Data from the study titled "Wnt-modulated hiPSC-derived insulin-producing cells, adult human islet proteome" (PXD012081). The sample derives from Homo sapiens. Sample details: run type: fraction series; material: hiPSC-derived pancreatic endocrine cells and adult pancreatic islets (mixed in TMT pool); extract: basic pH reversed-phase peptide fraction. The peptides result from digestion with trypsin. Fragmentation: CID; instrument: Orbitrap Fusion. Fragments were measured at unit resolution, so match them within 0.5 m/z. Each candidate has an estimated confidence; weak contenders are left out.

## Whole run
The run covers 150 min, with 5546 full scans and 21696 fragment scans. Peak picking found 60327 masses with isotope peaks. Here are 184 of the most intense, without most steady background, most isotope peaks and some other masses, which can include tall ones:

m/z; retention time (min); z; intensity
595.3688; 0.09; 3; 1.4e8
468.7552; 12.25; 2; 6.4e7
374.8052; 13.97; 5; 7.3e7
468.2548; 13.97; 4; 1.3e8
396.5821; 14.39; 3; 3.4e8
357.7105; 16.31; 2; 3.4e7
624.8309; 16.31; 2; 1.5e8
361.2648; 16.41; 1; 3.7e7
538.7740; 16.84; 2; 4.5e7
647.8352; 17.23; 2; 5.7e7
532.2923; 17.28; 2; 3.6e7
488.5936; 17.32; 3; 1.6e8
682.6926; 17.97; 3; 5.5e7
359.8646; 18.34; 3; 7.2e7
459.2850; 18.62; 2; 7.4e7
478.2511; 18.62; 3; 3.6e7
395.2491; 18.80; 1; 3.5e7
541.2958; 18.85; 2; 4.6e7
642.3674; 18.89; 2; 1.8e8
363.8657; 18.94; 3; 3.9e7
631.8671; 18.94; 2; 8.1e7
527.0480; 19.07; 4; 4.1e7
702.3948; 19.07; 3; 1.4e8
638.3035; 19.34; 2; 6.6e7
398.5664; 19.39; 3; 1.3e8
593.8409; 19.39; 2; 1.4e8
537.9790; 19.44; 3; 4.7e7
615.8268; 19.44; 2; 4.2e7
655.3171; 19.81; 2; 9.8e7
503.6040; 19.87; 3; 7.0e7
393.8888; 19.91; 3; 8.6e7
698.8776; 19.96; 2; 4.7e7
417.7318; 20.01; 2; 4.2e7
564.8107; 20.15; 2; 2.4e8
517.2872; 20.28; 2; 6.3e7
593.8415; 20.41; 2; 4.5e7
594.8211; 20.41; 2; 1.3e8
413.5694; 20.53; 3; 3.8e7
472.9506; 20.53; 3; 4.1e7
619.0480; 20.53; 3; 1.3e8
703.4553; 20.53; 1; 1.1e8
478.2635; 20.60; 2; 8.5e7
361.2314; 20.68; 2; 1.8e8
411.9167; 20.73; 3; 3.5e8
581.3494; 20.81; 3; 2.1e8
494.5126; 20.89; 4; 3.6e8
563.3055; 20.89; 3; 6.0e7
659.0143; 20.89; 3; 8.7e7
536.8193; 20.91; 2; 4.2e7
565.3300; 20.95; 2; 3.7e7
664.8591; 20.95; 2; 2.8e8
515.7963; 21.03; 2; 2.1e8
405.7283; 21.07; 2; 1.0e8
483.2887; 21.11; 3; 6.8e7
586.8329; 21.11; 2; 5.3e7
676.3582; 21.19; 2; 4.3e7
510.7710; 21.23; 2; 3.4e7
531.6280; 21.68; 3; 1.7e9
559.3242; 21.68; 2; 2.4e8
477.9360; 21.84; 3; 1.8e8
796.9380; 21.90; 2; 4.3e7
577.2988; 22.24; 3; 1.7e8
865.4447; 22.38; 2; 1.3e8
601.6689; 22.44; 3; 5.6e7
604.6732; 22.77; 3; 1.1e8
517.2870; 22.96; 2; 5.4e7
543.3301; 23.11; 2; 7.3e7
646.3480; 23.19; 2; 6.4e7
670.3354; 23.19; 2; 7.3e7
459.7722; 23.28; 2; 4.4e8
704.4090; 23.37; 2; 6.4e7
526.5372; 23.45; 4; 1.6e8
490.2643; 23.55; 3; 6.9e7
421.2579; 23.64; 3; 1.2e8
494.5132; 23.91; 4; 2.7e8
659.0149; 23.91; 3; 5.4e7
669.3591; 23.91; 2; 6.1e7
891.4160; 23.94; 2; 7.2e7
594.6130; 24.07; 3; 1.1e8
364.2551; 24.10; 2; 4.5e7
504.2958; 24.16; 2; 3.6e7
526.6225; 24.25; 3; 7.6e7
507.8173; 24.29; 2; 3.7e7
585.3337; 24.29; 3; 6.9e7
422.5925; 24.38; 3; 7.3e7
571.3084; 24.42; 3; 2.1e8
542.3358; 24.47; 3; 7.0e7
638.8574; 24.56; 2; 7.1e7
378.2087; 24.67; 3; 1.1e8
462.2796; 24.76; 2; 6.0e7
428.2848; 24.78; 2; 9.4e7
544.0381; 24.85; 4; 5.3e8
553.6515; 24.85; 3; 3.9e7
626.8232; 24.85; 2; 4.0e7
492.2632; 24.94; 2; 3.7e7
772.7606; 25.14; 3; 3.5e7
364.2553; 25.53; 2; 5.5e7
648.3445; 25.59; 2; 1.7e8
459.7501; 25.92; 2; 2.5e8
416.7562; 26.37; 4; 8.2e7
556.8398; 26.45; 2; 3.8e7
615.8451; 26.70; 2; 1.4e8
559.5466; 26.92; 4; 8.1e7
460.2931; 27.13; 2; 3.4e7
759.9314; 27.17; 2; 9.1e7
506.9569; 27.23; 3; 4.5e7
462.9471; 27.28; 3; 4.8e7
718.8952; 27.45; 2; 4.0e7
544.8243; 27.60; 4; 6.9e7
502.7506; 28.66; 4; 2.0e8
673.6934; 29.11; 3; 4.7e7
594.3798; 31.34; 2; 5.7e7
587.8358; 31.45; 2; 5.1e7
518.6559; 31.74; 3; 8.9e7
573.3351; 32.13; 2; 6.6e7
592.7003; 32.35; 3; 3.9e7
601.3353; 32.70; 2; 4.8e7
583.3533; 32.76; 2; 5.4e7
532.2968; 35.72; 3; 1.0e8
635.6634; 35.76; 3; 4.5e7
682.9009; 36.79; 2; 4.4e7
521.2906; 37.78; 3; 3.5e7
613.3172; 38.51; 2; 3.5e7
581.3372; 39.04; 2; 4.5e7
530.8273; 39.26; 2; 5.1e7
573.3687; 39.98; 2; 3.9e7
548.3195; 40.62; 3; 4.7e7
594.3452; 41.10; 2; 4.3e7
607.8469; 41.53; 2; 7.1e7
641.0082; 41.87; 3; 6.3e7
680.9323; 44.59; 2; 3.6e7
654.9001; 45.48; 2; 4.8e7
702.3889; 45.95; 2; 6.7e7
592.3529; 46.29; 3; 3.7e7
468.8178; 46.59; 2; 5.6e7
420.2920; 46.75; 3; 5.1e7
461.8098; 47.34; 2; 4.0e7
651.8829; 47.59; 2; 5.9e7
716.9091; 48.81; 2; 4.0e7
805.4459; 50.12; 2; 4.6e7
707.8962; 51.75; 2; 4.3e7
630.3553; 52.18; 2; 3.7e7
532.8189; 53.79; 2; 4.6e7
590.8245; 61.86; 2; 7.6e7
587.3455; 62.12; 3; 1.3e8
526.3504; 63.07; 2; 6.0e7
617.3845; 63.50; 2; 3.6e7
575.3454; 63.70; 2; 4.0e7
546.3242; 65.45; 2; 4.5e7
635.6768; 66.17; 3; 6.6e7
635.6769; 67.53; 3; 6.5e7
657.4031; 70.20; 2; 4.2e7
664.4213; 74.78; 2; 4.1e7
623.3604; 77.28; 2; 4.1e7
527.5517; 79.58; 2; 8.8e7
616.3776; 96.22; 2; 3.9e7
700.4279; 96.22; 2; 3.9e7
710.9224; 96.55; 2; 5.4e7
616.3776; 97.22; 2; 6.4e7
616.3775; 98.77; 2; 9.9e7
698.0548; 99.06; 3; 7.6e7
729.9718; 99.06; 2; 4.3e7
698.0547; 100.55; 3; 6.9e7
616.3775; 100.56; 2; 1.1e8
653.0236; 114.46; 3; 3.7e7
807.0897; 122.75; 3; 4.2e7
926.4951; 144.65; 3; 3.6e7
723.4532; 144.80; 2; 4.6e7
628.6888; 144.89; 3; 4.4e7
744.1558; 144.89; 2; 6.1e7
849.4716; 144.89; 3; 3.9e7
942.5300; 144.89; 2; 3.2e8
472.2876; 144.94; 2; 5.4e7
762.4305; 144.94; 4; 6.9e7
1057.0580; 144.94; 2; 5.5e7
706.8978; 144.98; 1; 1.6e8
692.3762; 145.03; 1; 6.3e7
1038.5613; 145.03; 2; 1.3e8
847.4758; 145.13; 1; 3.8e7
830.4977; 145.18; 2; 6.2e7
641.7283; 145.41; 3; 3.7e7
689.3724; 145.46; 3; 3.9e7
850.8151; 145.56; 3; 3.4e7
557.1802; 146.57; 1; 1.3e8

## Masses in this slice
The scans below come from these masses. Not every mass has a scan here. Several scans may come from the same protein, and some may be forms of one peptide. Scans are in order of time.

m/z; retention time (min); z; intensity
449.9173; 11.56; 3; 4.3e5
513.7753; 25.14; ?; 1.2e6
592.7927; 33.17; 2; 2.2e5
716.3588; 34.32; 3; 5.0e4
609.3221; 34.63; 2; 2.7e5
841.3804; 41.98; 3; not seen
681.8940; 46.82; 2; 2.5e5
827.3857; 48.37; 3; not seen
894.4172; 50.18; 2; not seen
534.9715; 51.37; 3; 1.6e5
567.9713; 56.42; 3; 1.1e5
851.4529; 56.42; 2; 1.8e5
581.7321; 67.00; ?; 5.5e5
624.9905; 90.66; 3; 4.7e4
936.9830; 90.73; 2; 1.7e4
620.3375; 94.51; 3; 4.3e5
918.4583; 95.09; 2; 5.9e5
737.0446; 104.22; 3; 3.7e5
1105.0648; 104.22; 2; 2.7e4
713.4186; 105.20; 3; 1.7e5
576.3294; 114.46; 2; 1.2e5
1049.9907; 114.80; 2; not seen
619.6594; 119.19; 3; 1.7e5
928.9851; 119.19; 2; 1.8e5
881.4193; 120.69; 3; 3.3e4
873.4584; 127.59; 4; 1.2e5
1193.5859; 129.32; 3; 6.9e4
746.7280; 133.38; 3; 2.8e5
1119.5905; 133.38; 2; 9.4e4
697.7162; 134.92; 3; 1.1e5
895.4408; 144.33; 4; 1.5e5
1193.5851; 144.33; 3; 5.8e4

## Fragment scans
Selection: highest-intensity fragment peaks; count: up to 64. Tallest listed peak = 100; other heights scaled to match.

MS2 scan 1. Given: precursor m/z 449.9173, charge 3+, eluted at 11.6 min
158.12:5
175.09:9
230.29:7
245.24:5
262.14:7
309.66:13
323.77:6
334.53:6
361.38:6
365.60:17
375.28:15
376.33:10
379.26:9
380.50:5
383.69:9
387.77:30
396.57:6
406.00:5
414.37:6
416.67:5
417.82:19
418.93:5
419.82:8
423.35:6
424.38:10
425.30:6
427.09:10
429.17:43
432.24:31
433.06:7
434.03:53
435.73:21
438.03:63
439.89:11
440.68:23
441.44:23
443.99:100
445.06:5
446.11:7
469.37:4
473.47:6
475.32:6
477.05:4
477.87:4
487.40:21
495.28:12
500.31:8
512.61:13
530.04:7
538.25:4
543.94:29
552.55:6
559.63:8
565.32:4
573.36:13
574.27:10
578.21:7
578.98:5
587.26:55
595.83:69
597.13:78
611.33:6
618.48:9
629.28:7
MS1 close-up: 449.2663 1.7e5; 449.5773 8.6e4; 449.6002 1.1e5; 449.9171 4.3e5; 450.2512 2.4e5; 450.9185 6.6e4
Sequences that fit:
  [TMT6plex]-MREQQALSR | 99%
Protein: Procollagen galactosyltransferase 1 (COLGALT1, Q8NBJ5)
Peak identities: 175.09 is y1, 262.14 is y2, 375.28 is y3, 387.77 is b4²⁺, 443.99 is precursor-H2O³⁺, 487.40 is b6²⁺, 543.94 is b7²⁺, 587.26 is b8²⁺, 618.48 is a3

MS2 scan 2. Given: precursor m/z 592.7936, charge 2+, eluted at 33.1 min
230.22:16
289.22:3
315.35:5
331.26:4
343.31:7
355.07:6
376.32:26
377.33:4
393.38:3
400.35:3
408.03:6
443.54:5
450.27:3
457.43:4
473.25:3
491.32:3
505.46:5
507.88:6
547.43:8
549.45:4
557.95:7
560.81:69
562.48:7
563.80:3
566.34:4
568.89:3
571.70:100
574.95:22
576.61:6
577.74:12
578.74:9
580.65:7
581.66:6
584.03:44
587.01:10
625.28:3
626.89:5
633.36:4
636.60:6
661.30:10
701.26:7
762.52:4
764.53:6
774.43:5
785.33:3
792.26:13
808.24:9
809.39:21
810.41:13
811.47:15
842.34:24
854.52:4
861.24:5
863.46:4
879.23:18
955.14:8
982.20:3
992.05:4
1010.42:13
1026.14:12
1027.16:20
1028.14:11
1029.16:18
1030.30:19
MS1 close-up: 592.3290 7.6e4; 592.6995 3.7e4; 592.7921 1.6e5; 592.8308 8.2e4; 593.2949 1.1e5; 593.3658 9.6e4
Sequences that fit:
  [TMT6plex]-LGC[Carbamidomethyl]TMSMR | 99%
Protein: Glutamyl-tRNA(Gln) amidotransferase subunit B, mitochondrial (GATB, O75879)
Peak identities: 315.35 is a1, 343.31 is b1, 400.35 is b2, 584.03 is precursor-H2O²⁺, 625.28 is y5, 633.36 is a4, 661.30 is b4, 774.43 is b5-H2O, 785.33 is y6, 792.26 is b5, 842.34 is y7, 861.24 is b6-H2O, 879.23 is b6, 1010.42 is b7

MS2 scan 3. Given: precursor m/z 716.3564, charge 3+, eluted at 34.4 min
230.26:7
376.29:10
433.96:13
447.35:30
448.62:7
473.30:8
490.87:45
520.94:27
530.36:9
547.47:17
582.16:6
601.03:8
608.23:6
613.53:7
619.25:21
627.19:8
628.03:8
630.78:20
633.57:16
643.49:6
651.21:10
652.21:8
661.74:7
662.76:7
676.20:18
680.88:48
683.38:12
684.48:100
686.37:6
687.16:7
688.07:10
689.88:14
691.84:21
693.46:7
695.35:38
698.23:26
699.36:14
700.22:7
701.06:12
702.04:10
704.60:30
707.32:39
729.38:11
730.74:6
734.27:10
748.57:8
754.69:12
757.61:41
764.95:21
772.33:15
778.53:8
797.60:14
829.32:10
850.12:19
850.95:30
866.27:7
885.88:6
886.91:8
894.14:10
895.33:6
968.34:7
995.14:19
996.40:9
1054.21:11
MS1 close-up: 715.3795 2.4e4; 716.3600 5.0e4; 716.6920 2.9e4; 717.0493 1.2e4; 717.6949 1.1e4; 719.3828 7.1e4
Sequences that fit:
  [TMT6plex]-AVETVHNLC[Carbamidomethyl]C[Carbamidomethyl]N[Deamidated]ENK[TMT6plex] | 99%
Protein: Negative elongation factor C/D (NELFCD, Q8IXH7)
Peak identities: 376.29 is y1, 433.96 is b6²⁺, 473.30 is y2-NH3, 490.87 is b7²⁺, 547.47 is b8²⁺, 619.25 is y3, 627.19 is b9²⁺, 707.32 is b10²⁺, 729.38 is b5, 734.27 is y4, 764.95 is b11²⁺, 829.32 is b12²⁺, 1054.21 is y6

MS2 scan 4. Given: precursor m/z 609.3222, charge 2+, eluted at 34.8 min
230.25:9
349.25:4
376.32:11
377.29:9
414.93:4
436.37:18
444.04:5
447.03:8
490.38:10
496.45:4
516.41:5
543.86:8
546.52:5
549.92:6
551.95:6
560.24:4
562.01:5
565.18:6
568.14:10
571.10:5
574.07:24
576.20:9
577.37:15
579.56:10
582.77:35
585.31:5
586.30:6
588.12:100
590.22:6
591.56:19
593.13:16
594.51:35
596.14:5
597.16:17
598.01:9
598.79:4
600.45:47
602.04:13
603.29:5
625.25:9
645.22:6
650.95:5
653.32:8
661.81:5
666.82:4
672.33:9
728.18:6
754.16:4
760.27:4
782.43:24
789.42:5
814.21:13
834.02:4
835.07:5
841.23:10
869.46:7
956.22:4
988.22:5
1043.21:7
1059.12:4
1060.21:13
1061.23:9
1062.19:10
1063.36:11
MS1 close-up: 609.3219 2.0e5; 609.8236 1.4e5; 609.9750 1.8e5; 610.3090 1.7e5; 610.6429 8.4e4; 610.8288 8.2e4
Sequences that fit:
  [TMT6plex]-FLYESSSR | 99%
Protein: Condensin-2 complex subunit G2 (NCAPG2, Q86XI2)
Peak identities: 377.29 is b1, 436.37 is y4, 490.38 is b2, 600.45 is precursor-H2O²⁺, 653.32 is b3, 782.43 is b4, 869.46 is b5

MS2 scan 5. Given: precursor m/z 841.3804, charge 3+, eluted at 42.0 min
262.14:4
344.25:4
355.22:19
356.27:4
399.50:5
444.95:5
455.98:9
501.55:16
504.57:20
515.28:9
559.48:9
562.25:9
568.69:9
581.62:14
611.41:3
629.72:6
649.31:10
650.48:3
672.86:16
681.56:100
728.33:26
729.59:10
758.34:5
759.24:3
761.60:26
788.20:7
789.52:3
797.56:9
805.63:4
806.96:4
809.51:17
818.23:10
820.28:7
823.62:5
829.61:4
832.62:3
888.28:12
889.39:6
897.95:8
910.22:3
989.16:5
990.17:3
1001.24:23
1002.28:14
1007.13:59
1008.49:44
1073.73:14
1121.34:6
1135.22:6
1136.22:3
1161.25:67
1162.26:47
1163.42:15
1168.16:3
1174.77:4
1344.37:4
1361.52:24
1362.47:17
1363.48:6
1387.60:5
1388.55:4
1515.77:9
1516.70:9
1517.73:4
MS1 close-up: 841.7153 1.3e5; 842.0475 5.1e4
Sequences that fit:
  [TMT6plex]-NPSTVC[Carbamidomethyl]LC[Carbamidomethyl]PEQPTC[Carbamidomethyl]SNADSR | 99%
Protein: UPF0488 protein C8orf33 (C8orf33, Q9H7E9)
Peak identities: 262.14 is y2, 344.25 is b1, 455.98 is y8²⁺, 504.57 is y9²⁺, 559.48 is y10-H2O²⁺ or y10-NH3²⁺, 562.25 is y5, 568.69 is y10²⁺, 649.31 is y6, 650.48 is y6 13C, 681.56 is y12²⁺, 728.33 is b5, 758.34 is b11²⁺, 761.60 is y13²⁺, 806.96 is b12²⁺, 818.23 is y14²⁺, 888.28 is b6, 889.39 is b6 13C, 897.95 is y15²⁺, 910.22 is y8, 1001.24 is b7, 1002.28 is b7 13C, 1007.13 is y9, 1073.73 is b17²⁺, 1135.22 is y10, 1136.22 is y10 13C, 1161.25 is b8, 1162.26 is b8 13C, 1361.52 is y12, 1362.47 is y12 13C, 1387.60 is b10, 1388.55 is b10 13C, 1515.77 is b11, 1516.70 is b11 13C

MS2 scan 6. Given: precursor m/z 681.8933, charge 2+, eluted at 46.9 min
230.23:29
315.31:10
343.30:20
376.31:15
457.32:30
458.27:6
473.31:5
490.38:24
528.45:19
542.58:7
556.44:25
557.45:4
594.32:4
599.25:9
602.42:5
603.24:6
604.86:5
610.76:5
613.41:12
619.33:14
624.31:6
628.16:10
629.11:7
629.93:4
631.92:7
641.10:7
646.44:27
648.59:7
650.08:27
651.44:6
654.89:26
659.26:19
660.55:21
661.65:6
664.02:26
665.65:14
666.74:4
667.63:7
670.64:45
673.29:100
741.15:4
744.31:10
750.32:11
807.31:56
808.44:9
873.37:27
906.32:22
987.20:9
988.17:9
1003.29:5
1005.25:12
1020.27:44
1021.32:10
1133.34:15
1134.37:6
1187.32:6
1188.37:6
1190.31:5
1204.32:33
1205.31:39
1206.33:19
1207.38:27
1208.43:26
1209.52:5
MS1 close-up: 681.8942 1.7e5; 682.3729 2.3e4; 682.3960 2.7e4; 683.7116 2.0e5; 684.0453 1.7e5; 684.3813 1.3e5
Sequences that fit:
  [TMT6plex]-LNVGMENK[TMT6plex] | 99%
Protein: Unconventional myosin-Vb (MYO5B, Q9ULV0)
Peak identities: 315.31 is a1, 343.30 is b1, 376.31 is y1, 457.32 is b2, 458.27 is b2 13C, 473.31 is y2-NH3, 490.38 is y2, 528.45 is a3, 556.44 is b3, 557.45 is b3 13C, 602.42 is y3-NH3, 613.41 is b4, 619.33 is y3, 673.29 is precursor-H2O²⁺, 744.31 is b5, 750.32 is y4, 807.31 is y5, 808.44 is y5 13C, 873.37 is b6, 906.32 is y6, 1020.27 is y7, 1021.32 is y7 13C

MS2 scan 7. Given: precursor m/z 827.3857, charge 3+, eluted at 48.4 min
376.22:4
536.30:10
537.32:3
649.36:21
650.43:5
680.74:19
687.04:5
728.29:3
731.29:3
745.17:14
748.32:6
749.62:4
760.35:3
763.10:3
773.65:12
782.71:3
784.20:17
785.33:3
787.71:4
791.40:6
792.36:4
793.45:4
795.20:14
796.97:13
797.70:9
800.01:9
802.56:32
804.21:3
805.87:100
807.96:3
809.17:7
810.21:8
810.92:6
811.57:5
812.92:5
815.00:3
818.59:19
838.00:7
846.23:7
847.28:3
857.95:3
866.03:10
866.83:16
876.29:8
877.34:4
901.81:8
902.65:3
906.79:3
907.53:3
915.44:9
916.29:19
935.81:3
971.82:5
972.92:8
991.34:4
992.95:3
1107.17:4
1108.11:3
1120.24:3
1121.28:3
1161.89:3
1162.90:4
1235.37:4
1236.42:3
Sequences that fit:
  [TMT6plex]-GWGNSDC[Carbamidomethyl]THDEDAGVIC[Carbamidomethyl]K[TMT6plex] as its M+1 isotope | 95%
Protein: Lysyl oxidase homolog 3 (LOXL3, P58215)
Peak identities: 376.22 is y1, 536.30 is y2, 537.32 is y2 13C, 649.36 is y3, 650.43 is y3 13C, 680.74 is b10²⁺, 731.29 is b5, 745.17 is b11²⁺, 748.32 is y4, 802.56 is b12²⁺, 838.00 is b13²⁺, 846.23 is b6, 847.28 is b6 13C, 866.03 is y13-H2O²⁺ or b14²⁺, 916.29 is b15²⁺, 991.34 is y7

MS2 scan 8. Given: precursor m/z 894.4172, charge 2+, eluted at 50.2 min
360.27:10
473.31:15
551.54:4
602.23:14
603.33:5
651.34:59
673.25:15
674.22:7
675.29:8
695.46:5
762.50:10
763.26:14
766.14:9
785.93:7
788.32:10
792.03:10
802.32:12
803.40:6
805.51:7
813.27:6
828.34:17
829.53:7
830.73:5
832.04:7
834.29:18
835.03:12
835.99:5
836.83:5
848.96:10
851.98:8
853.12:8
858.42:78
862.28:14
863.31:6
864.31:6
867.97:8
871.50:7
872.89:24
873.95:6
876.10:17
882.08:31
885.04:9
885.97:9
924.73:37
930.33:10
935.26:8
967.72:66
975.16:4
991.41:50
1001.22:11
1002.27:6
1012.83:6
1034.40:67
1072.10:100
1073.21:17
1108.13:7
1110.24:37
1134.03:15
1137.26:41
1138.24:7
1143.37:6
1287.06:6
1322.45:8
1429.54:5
Sequences that fit:
  [TMT6plex]-ETTNIFSN[Deamidated]C[Carbamidomethyl]GC[Carbamidomethyl]VR | 40%
  none of these | 60%
Protein: Ataxin-10 (ATXN10, Q9UBB4), if the peptide is right
Peak identities: 473.31 is y4-H2O, 651.34 is y5, 675.29 is b4, 766.14 is y6, 788.32 is b5, 1429.54 is y12

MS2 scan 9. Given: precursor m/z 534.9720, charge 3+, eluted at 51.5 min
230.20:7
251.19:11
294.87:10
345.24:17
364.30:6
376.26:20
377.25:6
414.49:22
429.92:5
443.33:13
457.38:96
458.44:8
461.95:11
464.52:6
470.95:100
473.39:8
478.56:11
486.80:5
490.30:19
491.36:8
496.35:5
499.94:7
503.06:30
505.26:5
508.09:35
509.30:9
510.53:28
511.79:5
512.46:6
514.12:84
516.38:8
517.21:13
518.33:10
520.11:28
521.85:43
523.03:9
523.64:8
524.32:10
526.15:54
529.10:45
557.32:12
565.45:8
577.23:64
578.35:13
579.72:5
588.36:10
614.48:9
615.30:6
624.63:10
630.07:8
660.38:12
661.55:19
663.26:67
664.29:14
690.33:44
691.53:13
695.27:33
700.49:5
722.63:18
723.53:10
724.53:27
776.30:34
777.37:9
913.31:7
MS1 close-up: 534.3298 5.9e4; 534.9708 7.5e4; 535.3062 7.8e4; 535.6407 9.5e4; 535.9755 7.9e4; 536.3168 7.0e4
Sequences that fit:
  [TMT6plex]-FGNDLHISNK[TMT6plex] | 99%
Protein: Death-associated protein kinase 1 (DAPK1, P53355)
Peak identities: 376.26 is y1, 414.49 is y5²⁺, 457.38 is b6²⁺, 470.95 is y6²⁺, 490.30 is y2, 491.36 is y2 13C, 514.12 is b7²⁺, 529.10 is precursor-H2O³⁺, 557.32 is b8²⁺, 577.23 is y3, 578.35 is y3 13C, 614.48 is b9²⁺, 663.26 is b4, 664.29 is b4 13C, 690.33 is y4, 776.30 is b5, 777.37 is b5 13C, 913.31 is b6

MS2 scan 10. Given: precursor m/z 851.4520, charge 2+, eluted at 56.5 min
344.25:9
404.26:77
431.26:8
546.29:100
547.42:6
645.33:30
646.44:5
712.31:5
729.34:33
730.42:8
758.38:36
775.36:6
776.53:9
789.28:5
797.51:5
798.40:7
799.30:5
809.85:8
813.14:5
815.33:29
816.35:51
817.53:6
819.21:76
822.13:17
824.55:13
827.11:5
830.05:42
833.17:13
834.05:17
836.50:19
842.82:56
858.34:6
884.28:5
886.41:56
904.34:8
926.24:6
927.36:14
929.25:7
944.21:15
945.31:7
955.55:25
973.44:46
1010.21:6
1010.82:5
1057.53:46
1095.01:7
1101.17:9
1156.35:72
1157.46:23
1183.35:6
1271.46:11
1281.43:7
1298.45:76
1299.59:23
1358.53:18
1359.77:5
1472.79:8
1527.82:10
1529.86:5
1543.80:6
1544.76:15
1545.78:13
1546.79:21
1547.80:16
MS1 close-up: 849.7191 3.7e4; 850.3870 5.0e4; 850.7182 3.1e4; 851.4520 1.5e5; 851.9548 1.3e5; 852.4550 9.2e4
Sequences that fit:
  [TMT6plex]-NSDVLQSPLDSAAR | 99%
Protein: Procollagen galactosyltransferase 1 (COLGALT1, Q8NBJ5)
Peak identities: 344.25 is b1, 404.26 is y4, 431.26 is b2, 546.29 is b3, 547.42 is b3 13C, 645.33 is b4, 646.44 is b4 13C, 712.31 is y7-NH3, 729.34 is y7, 758.38 is b5, 798.40 is y8-H2O, 816.35 is y8, 817.53 is y8 13C, 842.82 is precursor-H2O²⁺, 858.34 is a6, 886.41 is b6, 927.36 is y9-NH3, 955.55 is b7-H2O, 973.44 is b7, 1057.53 is y10, 1271.46 is y12, 1358.53 is y13, 1527.82 is b13

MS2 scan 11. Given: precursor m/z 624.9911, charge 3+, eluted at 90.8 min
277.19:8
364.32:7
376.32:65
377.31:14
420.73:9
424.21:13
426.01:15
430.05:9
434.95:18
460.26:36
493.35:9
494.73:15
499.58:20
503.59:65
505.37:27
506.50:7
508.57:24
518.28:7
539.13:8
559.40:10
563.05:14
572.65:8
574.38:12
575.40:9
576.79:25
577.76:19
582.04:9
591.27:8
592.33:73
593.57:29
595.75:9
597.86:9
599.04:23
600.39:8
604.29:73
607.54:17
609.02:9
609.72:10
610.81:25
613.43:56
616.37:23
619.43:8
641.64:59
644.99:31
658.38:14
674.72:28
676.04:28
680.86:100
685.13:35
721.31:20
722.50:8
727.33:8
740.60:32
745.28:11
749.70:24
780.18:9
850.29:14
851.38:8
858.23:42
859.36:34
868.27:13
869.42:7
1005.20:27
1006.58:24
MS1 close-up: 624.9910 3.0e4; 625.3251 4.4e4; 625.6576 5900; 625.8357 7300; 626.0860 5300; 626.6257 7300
Sequences that fit:
  [TMT6plex]-QNWSIM[Oxidation]FESEK[TMT6plex] | 99%
Protein: FK506-binding protein 15 (FKBP15, Q5T1M5)
Peak identities: 376.32 is y1, 377.31 is y1 13C, 430.05 is b5²⁺, 434.95 is y5²⁺, 503.59 is b6²⁺, 505.37 is y2, 506.50 is y2 13C, 508.57 is y6²⁺, 574.38 is y3-H2O, 576.79 is b7²⁺, 592.33 is y3, 641.64 is b8²⁺, 658.38 is b3, 676.04 is b9-H2O²⁺, 685.13 is b9²⁺, 721.31 is y4, 722.50 is y4 13C, 727.33 is b4-H2O, 740.60 is b10-H2O²⁺, 745.28 is b4, 868.27 is y5, 869.42 is y5 13C

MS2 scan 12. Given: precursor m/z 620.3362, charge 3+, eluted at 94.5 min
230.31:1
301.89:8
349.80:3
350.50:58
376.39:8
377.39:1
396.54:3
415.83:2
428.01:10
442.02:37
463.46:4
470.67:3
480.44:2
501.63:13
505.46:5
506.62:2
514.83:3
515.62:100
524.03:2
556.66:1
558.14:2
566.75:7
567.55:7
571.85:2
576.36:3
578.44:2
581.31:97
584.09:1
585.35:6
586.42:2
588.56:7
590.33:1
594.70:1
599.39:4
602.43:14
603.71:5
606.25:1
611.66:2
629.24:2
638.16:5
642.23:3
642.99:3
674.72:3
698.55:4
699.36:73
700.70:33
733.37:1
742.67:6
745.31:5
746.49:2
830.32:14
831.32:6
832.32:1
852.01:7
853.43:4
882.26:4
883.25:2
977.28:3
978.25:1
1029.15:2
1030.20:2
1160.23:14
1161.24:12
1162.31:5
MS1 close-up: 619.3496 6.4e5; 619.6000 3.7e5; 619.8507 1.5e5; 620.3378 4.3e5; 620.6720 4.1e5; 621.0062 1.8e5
Sequences that fit:
  [TMT6plex]-LLEC[Carbamidomethyl]HFMPPEK[TMT6plex] | 99%
Protein: MKI67 FHA domain-interacting nucleolar phosphoprotein (NIFK, Q9BYG3)
Peak identities: 301.89 is y3²⁺, 350.50 is y4²⁺, 376.39 is y1, 377.39 is y1 13C, 442.02 is b5²⁺, 505.46 is y2, 506.62 is y2 13C, 515.62 is b6²⁺, 585.35 is b3, 586.42 is b3 13C, 602.43 is y3, 699.36 is y4, 745.31 is b4, 746.49 is b4 13C, 830.32 is y5, 831.32 is y5 13C, 882.26 is b5, 883.25 is b5 13C, 977.28 is y6, 978.25 is y6 13C, 1160.23 is b7, 1161.24 is b7 13C

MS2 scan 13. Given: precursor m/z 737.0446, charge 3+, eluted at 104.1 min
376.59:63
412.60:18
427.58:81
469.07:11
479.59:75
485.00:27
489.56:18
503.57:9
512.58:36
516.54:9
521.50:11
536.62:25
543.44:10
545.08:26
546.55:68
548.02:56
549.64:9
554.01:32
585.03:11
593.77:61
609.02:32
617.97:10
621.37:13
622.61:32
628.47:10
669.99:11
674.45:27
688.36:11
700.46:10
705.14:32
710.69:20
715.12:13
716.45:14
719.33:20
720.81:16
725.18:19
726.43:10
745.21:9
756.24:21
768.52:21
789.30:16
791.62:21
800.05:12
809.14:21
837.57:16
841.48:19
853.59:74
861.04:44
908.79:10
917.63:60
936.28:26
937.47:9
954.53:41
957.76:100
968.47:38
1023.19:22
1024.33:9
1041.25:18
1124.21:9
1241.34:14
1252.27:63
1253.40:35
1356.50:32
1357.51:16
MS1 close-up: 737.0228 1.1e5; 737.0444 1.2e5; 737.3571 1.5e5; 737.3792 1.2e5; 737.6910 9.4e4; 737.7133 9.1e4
Sequences that fit:
  [TMT6plex]-EWEDFSTQPDAQGLK[TMT6plex] | 99%
Protein: Protein angel homolog 1 (ANGEL1, Q9UNK9)
Peak identities: 376.59 is y1, 479.59 is y7²⁺, 489.56 is y2, 543.44 is y8²⁺, 546.55 is y3, 554.01 is b7-H2O²⁺, 593.77 is y9²⁺, 617.97 is b8-H2O²⁺, 674.45 is y4 or b3, 768.52 is y12²⁺ or b11²⁺, 789.30 is b4, 861.04 is b13²⁺, 917.63 is b14²⁺, 957.76 is y7

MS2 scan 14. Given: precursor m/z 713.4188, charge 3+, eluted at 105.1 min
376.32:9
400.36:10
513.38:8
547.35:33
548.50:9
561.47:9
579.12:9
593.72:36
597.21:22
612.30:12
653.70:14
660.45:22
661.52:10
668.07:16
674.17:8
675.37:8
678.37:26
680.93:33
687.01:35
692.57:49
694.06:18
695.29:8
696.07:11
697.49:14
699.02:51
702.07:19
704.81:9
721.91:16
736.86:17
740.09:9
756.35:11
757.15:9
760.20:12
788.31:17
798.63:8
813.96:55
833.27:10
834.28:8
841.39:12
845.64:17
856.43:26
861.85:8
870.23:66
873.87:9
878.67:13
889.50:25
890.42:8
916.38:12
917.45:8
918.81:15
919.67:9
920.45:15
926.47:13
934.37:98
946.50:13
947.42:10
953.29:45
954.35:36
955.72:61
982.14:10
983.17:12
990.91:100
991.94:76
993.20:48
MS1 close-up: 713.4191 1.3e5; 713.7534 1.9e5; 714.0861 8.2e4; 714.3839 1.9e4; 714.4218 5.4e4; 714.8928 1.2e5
Sequences that fit:
  [TMT6plex]-GLFIQQLRPTQNLQPR | 99%
Protein: Death-associated protein kinase 1 (DAPK1, P53355)
Peak identities: 513.38 is y4, 547.35 is b3, 548.50 is b3 13C, 593.72 is b8²⁺, 660.45 is b4, 661.52 is b4 13C, 692.57 is b10²⁺, 740.09 is y12²⁺, 756.35 is b11²⁺, 813.96 is b12²⁺, 856.43 is y7, 870.23 is b13²⁺ or y14²⁺, 926.47 is y15²⁺, 934.37 is b14²⁺

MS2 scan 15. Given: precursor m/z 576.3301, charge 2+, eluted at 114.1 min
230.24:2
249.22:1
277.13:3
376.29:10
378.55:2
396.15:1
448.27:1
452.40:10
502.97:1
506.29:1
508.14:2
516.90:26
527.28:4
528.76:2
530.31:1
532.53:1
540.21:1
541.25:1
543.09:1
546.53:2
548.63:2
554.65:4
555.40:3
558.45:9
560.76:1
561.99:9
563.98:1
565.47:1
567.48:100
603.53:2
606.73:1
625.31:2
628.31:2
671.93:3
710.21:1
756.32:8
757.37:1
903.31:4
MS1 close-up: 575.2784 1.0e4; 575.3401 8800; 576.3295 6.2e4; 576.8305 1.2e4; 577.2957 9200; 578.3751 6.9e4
Sequences that fit:
  [TMT6plex]-ALLTQFET | 95%
Protein: PWWP domain-containing protein 2A (PWWP2A, Q96N64)
Peak identities: 527.28 is b3, 567.48 is precursor-H2O²⁺, 756.32 is b5, 757.37 is b5 13C, 903.31 is b6

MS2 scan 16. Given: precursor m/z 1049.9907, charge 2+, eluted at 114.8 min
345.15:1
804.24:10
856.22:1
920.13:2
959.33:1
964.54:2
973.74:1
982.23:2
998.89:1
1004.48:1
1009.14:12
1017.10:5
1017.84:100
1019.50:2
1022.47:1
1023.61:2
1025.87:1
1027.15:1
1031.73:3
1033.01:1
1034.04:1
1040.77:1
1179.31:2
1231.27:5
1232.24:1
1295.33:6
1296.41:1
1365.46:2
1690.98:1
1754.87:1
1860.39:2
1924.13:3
Sequences that fit:
  [TMT6plex]-DM[Oxidation]NQGELFDC[Carbamidomethyl]ALLGDR | 90%
Protein: Deubiquitinating protein VCPIP1 (VCPIP1, Q96JH7)
Peak identities: 804.24 is y7, 1295.33 is b9, 1296.41 is b9 13C

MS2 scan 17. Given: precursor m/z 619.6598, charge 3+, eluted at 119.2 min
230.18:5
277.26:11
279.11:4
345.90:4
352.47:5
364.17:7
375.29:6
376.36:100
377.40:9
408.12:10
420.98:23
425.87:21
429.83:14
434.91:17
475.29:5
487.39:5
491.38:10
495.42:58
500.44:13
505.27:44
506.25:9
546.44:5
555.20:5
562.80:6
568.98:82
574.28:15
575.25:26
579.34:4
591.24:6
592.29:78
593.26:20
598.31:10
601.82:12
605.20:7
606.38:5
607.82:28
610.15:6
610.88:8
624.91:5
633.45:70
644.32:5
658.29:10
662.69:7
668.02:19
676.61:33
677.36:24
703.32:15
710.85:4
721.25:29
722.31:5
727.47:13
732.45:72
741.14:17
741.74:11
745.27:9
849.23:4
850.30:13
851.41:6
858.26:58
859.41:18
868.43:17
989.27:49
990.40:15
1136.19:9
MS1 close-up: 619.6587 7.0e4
Compared with scan 11, the neutral mass is about 15.99 Da lighter. Recurring here: scan 11's b4, b5²⁺, y1, y2, y3, y4, y5 and y5²⁺. Moved by the same mass, divided by the ion's charge: scan 11's b6²⁺ to 495.42, b7²⁺ to 568.98, b8²⁺ to 633.45, y6²⁺ to 500.44.
Sequences that fit:
  [TMT6plex]-QNWSIMFESEK[TMT6plex] | 99%
Protein: FK506-binding protein 15 (FKBP15, Q5T1M5)
Peak identities: 376.36 is y1, 377.40 is y1 13C, 425.87 is y5-H2O²⁺, 429.83 is b5²⁺, 434.91 is y5²⁺, 491.38 is y6-H2O²⁺, 495.42 is b6²⁺, 500.44 is y6²⁺, 505.27 is y2, 506.25 is y2 13C, 568.98 is b7²⁺, 574.28 is y3-H2O, 575.25 is y3-NH3, 591.24 is y8-H2O²⁺, 592.29 is y3, 593.26 is y3 13C, 633.45 is b8²⁺, 658.29 is b3, 668.02 is b9-H2O²⁺, 676.61 is b9²⁺, 703.32 is y4-H2O, 721.25 is y4, 722.31 is y4 13C, 732.45 is b10-H2O²⁺, 745.27 is b4, 858.26 is b5, 859.41 is b5 13C, 868.43 is y5, 989.27 is b6, 990.40 is b6 13C

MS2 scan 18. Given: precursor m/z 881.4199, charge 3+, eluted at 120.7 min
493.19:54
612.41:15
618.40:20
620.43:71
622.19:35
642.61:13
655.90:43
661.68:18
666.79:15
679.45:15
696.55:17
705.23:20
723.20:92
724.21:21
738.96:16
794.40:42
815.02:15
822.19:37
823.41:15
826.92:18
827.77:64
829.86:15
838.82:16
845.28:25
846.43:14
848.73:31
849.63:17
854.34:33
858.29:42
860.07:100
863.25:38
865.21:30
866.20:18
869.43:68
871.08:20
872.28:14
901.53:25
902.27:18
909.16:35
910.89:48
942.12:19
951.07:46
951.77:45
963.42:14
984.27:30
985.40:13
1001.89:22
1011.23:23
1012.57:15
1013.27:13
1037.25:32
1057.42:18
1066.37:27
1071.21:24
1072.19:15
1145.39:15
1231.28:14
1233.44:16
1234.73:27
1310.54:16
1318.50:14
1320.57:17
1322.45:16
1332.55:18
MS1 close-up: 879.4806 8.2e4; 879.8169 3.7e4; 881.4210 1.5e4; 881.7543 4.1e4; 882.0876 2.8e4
Sequences that fit:
  [TMT6plex]-IWLDNLSC[Carbamidomethyl]SGTEQSVTEC[Carbamidomethyl]ASR | 99%
Protein: Lysyl oxidase homolog 3 (LOXL3, P58215)
Peak identities: 493.19 is y4, 622.19 is y5, 705.23 is y6-H2O, 723.20 is y6, 724.21 is y6 13C, 738.96 is b11²⁺, 794.40 is b12-H2O²⁺, 822.19 is y7, 829.86 is y15²⁺, 854.34 is b5-NH3, 858.29 is b13-H2O²⁺, 909.16 is y8, 910.89 is b14²⁺, 984.27 is b6, 985.40 is b6 13C, 1001.89 is b16-H2O²⁺, 1011.23 is b16²⁺, 1037.25 is y9, 1057.42 is y19²⁺, 1066.37 is b17-H2O²⁺, 1231.28 is b8, 1234.73 is b20²⁺, 1318.50 is b9

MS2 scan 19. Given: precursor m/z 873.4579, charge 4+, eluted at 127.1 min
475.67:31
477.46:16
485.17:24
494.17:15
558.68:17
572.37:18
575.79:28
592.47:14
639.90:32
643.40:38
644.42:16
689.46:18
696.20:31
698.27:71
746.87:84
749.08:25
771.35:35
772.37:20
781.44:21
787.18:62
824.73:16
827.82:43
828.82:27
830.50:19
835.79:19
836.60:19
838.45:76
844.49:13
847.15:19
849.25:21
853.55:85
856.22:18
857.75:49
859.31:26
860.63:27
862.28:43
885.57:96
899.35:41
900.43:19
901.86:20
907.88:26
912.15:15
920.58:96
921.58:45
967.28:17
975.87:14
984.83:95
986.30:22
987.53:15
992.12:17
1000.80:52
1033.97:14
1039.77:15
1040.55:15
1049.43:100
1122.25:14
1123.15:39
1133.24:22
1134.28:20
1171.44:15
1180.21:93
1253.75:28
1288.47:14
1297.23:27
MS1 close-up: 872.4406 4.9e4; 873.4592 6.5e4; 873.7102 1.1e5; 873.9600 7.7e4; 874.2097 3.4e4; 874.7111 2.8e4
Sequences that fit:
  [TMT6plex]-DNLAQQSFNM[Oxidation]EQANYTIQSLK[TMT6plex]DTK[TMT6plex] | 99%
Protein: Charged multivesicular body protein 5 (CHMP5, Q9NZZ3)
Peak identities: 477.46 is y2, 572.37 is b3, 592.47 is y3, 643.40 is b4, 644.42 is b4 13C, 771.35 is b5, 772.37 is b5 13C, 862.28 is b13²⁺, 899.35 is b6, 900.43 is b6 13C, 920.58 is y12²⁺, 984.83 is y13²⁺, 986.30 is b7, 1000.80 is b15²⁺, 1049.43 is y14²⁺

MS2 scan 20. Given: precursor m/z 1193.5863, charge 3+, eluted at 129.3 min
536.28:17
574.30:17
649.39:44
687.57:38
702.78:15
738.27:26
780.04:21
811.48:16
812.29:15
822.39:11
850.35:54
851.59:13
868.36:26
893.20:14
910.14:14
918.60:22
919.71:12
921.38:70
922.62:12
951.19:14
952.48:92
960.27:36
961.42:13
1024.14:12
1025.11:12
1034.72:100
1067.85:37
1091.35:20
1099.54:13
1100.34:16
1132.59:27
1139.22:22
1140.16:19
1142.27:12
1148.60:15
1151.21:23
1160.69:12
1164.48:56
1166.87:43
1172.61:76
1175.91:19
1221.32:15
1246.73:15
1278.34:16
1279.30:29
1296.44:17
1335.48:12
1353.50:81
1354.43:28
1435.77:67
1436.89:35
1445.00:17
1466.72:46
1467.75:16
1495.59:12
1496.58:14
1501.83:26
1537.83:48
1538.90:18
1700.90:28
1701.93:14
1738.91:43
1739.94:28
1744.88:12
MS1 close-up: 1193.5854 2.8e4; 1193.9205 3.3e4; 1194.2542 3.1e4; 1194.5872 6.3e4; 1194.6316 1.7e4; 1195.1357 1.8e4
Sequences that fit:
  [TMT6plex]-LK[TMT6plex]EAQNTC[Carbamidomethyl]AM[Oxidation]LTTFNEIDMSNIQEM[Oxidation]R | 65%
  [TMT6plex]-LK[TMT6plex]EAQNTC[Carbamidomethyl]AM[Oxidation]LTTFNEIDM[Oxidation]SNIQEMR | 25%
The peaks do not settle the modification site.
Protein: Dihydrolipoyllysine-residue succinyltransferase component of 2-oxoglutarate dehydrogenase complex, mitochondrial (DLST, P36957)
Peak identities for the leading candidate: 738.27 is b9²⁺, 811.48 is b10²⁺ or b3-H2O, 868.36 is b11²⁺, 893.20 is y7, 918.60 is b12²⁺, 960.27 is b13-H2O²⁺, 1099.54 is b15²⁺, 1164.48 is b16²⁺, 1278.34 is b18²⁺, 1495.59 is y12, 1496.58 is y12 13C

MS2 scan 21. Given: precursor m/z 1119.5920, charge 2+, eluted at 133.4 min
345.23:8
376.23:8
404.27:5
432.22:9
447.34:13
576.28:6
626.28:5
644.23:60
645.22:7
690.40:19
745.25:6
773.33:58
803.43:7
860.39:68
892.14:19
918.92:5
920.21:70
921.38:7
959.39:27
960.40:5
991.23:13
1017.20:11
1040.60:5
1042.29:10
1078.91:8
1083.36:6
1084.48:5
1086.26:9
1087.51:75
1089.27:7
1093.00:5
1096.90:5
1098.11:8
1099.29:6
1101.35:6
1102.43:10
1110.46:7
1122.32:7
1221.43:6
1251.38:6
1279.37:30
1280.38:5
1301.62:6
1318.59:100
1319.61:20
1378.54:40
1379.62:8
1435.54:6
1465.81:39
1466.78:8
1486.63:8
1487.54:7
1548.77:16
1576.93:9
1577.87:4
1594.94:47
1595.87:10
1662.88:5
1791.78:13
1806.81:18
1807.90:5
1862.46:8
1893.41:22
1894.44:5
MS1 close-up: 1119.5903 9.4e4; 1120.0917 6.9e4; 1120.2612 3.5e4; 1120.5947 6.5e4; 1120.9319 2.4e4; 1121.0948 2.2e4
Sequences that fit:
  [TMT6plex]-DSPDEFPVYVGINEAK[TMT6plex] | 99%
Protein: Histone PARylation factor 1 (HPF1, Q9NWY4)
Peak identities: 345.23 is b1, 376.23 is y1, 404.27 is a2, 432.22 is b2, 447.34 is y2, 576.28 is y3, 626.28 is b4-H2O, 644.23 is b4, 645.22 is b4 13C, 690.40 is y4, 745.25 is a5, 773.33 is b5, 803.43 is y5, 860.39 is y6, 920.21 is b6, 921.38 is b6 13C, 959.39 is y7, 960.40 is y7 13C, 1017.20 is b7, 1110.46 is precursor-H2O²⁺, 1221.43 is y9, 1279.37 is b9, 1280.38 is b9 13C, 1301.62 is y10-NH3, 1318.59 is y10, 1319.61 is y10 13C, 1378.54 is b10, 1379.62 is b10 13C, 1435.54 is b11, 1465.81 is y11, 1466.78 is y11 13C, 1548.77 is b12, 1594.94 is y12, 1595.87 is y12 13C, 1662.88 is b13, 1791.78 is b14, 1806.81 is y14, 1807.90 is y14 13C

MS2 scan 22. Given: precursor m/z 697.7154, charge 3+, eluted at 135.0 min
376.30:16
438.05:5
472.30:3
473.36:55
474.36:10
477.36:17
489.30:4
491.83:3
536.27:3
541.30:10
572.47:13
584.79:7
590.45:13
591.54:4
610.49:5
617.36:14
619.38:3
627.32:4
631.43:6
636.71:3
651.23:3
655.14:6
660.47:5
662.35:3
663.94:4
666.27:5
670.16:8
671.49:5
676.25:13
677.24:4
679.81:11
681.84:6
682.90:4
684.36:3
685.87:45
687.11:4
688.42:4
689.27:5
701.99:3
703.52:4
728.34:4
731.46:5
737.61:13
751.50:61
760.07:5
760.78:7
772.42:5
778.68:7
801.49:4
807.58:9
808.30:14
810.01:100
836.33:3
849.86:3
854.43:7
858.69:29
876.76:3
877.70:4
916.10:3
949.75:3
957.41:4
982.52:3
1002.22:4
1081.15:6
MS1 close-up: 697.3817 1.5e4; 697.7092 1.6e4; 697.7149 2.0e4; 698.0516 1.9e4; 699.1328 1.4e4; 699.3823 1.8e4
Sequences that fit:
  [TMT6plex]-NC[Carbamidomethyl]IPGSADFQSLVPK[TMT6plex] | 99%
Protein: Kalirin (KALRN, O60229)
Peak identities: 376.30 is y1, 473.36 is y2, 474.36 is y2 13C, 572.47 is y3, 617.36 is b3 or y9²⁺, 751.50 is b12-H2O²⁺, 810.01 is b13²⁺, 858.69 is b14²⁺

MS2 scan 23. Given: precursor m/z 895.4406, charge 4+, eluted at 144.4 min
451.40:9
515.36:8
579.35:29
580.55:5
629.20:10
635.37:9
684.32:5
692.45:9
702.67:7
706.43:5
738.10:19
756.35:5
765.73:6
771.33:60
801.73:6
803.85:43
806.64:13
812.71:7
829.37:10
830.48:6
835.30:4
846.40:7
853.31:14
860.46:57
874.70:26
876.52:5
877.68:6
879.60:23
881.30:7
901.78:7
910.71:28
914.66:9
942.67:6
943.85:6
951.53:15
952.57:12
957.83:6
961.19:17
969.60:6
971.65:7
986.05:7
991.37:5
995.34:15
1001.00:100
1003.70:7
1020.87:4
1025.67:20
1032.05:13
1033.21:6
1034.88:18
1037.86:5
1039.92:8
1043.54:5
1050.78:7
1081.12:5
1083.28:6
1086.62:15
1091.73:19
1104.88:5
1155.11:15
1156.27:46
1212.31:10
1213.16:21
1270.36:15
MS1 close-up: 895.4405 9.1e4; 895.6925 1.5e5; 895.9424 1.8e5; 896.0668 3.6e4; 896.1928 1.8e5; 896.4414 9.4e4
Sequences that fit:
  [TMT6plex]-LK[TMT6plex]EAQNTC[Carbamidomethyl]AMLTTFNEIDM[Oxidation]SNIQEM[Oxidation]R | 99%
Protein: Dihydrolipoyllysine-residue succinyltransferase component of 2-oxoglutarate dehydrogenase complex, mitochondrial (DLST, P36957)
Peak identities: 451.40 is y3, 579.35 is y4, 692.45 is y5, 738.10 is b9²⁺, 756.35 is y12²⁺, 801.73 is a3, 803.85 is b10²⁺, 806.64 is y6, 860.46 is b11²⁺, 876.52 is y7-NH3, 910.71 is b12²⁺, 961.19 is b13²⁺, 1025.67 is b14-H2O²⁺, 1034.88 is b14²⁺, 1091.73 is b15²⁺, 1156.27 is b16²⁺, 1270.36 is b18²⁺

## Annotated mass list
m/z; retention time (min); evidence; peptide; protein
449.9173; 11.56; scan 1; [TMT6plex]-MREQQALSR; COLGALT1
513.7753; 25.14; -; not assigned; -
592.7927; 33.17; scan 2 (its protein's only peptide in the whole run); [TMT6plex]-LGC[Carbamidomethyl]TMSMR; GATB (rests on one peptide)
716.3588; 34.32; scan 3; [TMT6plex]-AVETVHNLC[Carbamidomethyl]C[Carbamidomethyl]N[Deamidated]ENK[TMT6plex]; NELFCD
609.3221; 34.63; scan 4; [TMT6plex]-FLYESSSR; NCAPG2
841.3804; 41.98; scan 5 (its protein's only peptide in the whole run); [TMT6plex]-NPSTVC[Carbamidomethyl]LC[Carbamidomethyl]PEQPTC[Carbamidomethyl]SNADSR; C8orf33 (rests on one peptide)
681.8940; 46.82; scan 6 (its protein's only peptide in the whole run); [TMT6plex]-LNVGMENK[TMT6plex]; MYO5B (rests on one peptide)
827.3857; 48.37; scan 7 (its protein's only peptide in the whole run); [TMT6plex]-GWGNSDC[Carbamidomethyl]THDEDAGVIC[Carbamidomethyl]K[TMT6plex] as its M+1 isotope; LOXL3 (rests on one peptide)
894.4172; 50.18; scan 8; [TMT6plex]-ETTNIFSN[Deamidated]C[Carbamidomethyl]GC[Carbamidomethyl]VR (only a guess); ATXN10, if the peptide is right
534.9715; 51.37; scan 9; [TMT6plex]-FGNDLHISNK[TMT6plex]; DAPK1
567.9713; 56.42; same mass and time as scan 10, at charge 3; [TMT6plex]-NSDVLQSPLDSAAR; COLGALT1
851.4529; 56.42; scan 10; [TMT6plex]-NSDVLQSPLDSAAR; COLGALT1
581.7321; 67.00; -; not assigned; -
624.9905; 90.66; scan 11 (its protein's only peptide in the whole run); [TMT6plex]-QNWSIM[Oxidation]FESEK[TMT6plex]; FKBP15 (rests on one peptide)
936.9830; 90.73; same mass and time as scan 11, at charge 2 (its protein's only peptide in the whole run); [TMT6plex]-QNWSIM[Oxidation]FESEK[TMT6plex]; FKBP15 (rests on one peptide)
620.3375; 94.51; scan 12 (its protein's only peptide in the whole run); [TMT6plex]-LLEC[Carbamidomethyl]HFMPPEK[TMT6plex]; NIFK (rests on one peptide)
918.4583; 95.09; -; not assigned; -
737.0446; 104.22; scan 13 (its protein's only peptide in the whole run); [TMT6plex]-EWEDFSTQPDAQGLK[TMT6plex]; ANGEL1 (rests on one peptide)
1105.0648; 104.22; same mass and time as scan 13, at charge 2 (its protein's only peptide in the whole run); [TMT6plex]-EWEDFSTQPDAQGLK[TMT6plex]; ANGEL1 (rests on one peptide)
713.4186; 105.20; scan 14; [TMT6plex]-GLFIQQLRPTQNLQPR; DAPK1
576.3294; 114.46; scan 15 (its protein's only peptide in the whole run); [TMT6plex]-ALLTQFET; PWWP2A (rests on one peptide)
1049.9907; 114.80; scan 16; [TMT6plex]-DM[Oxidation]NQGELFDC[Carbamidomethyl]ALLGDR; VCPIP1
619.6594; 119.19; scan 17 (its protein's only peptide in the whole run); [TMT6plex]-QNWSIMFESEK[TMT6plex]; FKBP15 (rests on one peptide)
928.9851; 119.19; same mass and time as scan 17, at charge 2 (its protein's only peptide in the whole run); [TMT6plex]-QNWSIMFESEK[TMT6plex]; FKBP15 (rests on one peptide)
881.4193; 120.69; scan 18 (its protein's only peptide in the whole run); [TMT6plex]-IWLDNLSC[Carbamidomethyl]SGTEQSVTEC[Carbamidomethyl]ASR; LOXL3 (rests on one peptide)
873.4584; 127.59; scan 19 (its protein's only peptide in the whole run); [TMT6plex]-DNLAQQSFNM[Oxidation]EQANYTIQSLK[TMT6plex]DTK[TMT6plex]; CHMP5 (rests on one peptide)
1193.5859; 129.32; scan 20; [TMT6plex]-LK[TMT6plex]EAQNTC[Carbamidomethyl]AM[Oxidation]LTTFNEIDMSNIQEM[Oxidation]R (site uncertain); DLST
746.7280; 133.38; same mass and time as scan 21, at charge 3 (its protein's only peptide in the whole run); [TMT6plex]-DSPDEFPVYVGINEAK[TMT6plex]; HPF1 (rests on one peptide)
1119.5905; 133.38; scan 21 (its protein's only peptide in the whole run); [TMT6plex]-DSPDEFPVYVGINEAK[TMT6plex]; HPF1 (rests on one peptide)
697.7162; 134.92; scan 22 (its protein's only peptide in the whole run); [TMT6plex]-NC[Carbamidomethyl]IPGSADFQSLVPK[TMT6plex]; KALRN (rests on one peptide)
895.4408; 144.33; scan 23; [TMT6plex]-LK[TMT6plex]EAQNTC[Carbamidomethyl]AMLTTFNEIDM[Oxidation]SNIQEM[Oxidation]R; DLST
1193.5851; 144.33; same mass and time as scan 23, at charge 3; [TMT6plex]-LK[TMT6plex]EAQNTC[Carbamidomethyl]AMLTTFNEIDM[Oxidation]SNIQEM[Oxidation]R; DLST

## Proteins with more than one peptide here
- Scans 1 and 10: 2 peptides of Procollagen galactosyltransferase 1 (COLGALT1, Q8NBJ5). These scans cover residues 594-602 and 606-619 of its 622 residues.
- Scans 7 and 18: 2 peptides of Lysyl oxidase homolog 3 (LOXL3, P58215). These scans cover residues 107-145 of its 753 residues.
- Scans 9 and 14: 2 peptides of Death-associated protein kinase 1 (DAPK1, P53355). These scans cover residues 672-687 and 918-927 of its 1430 residues.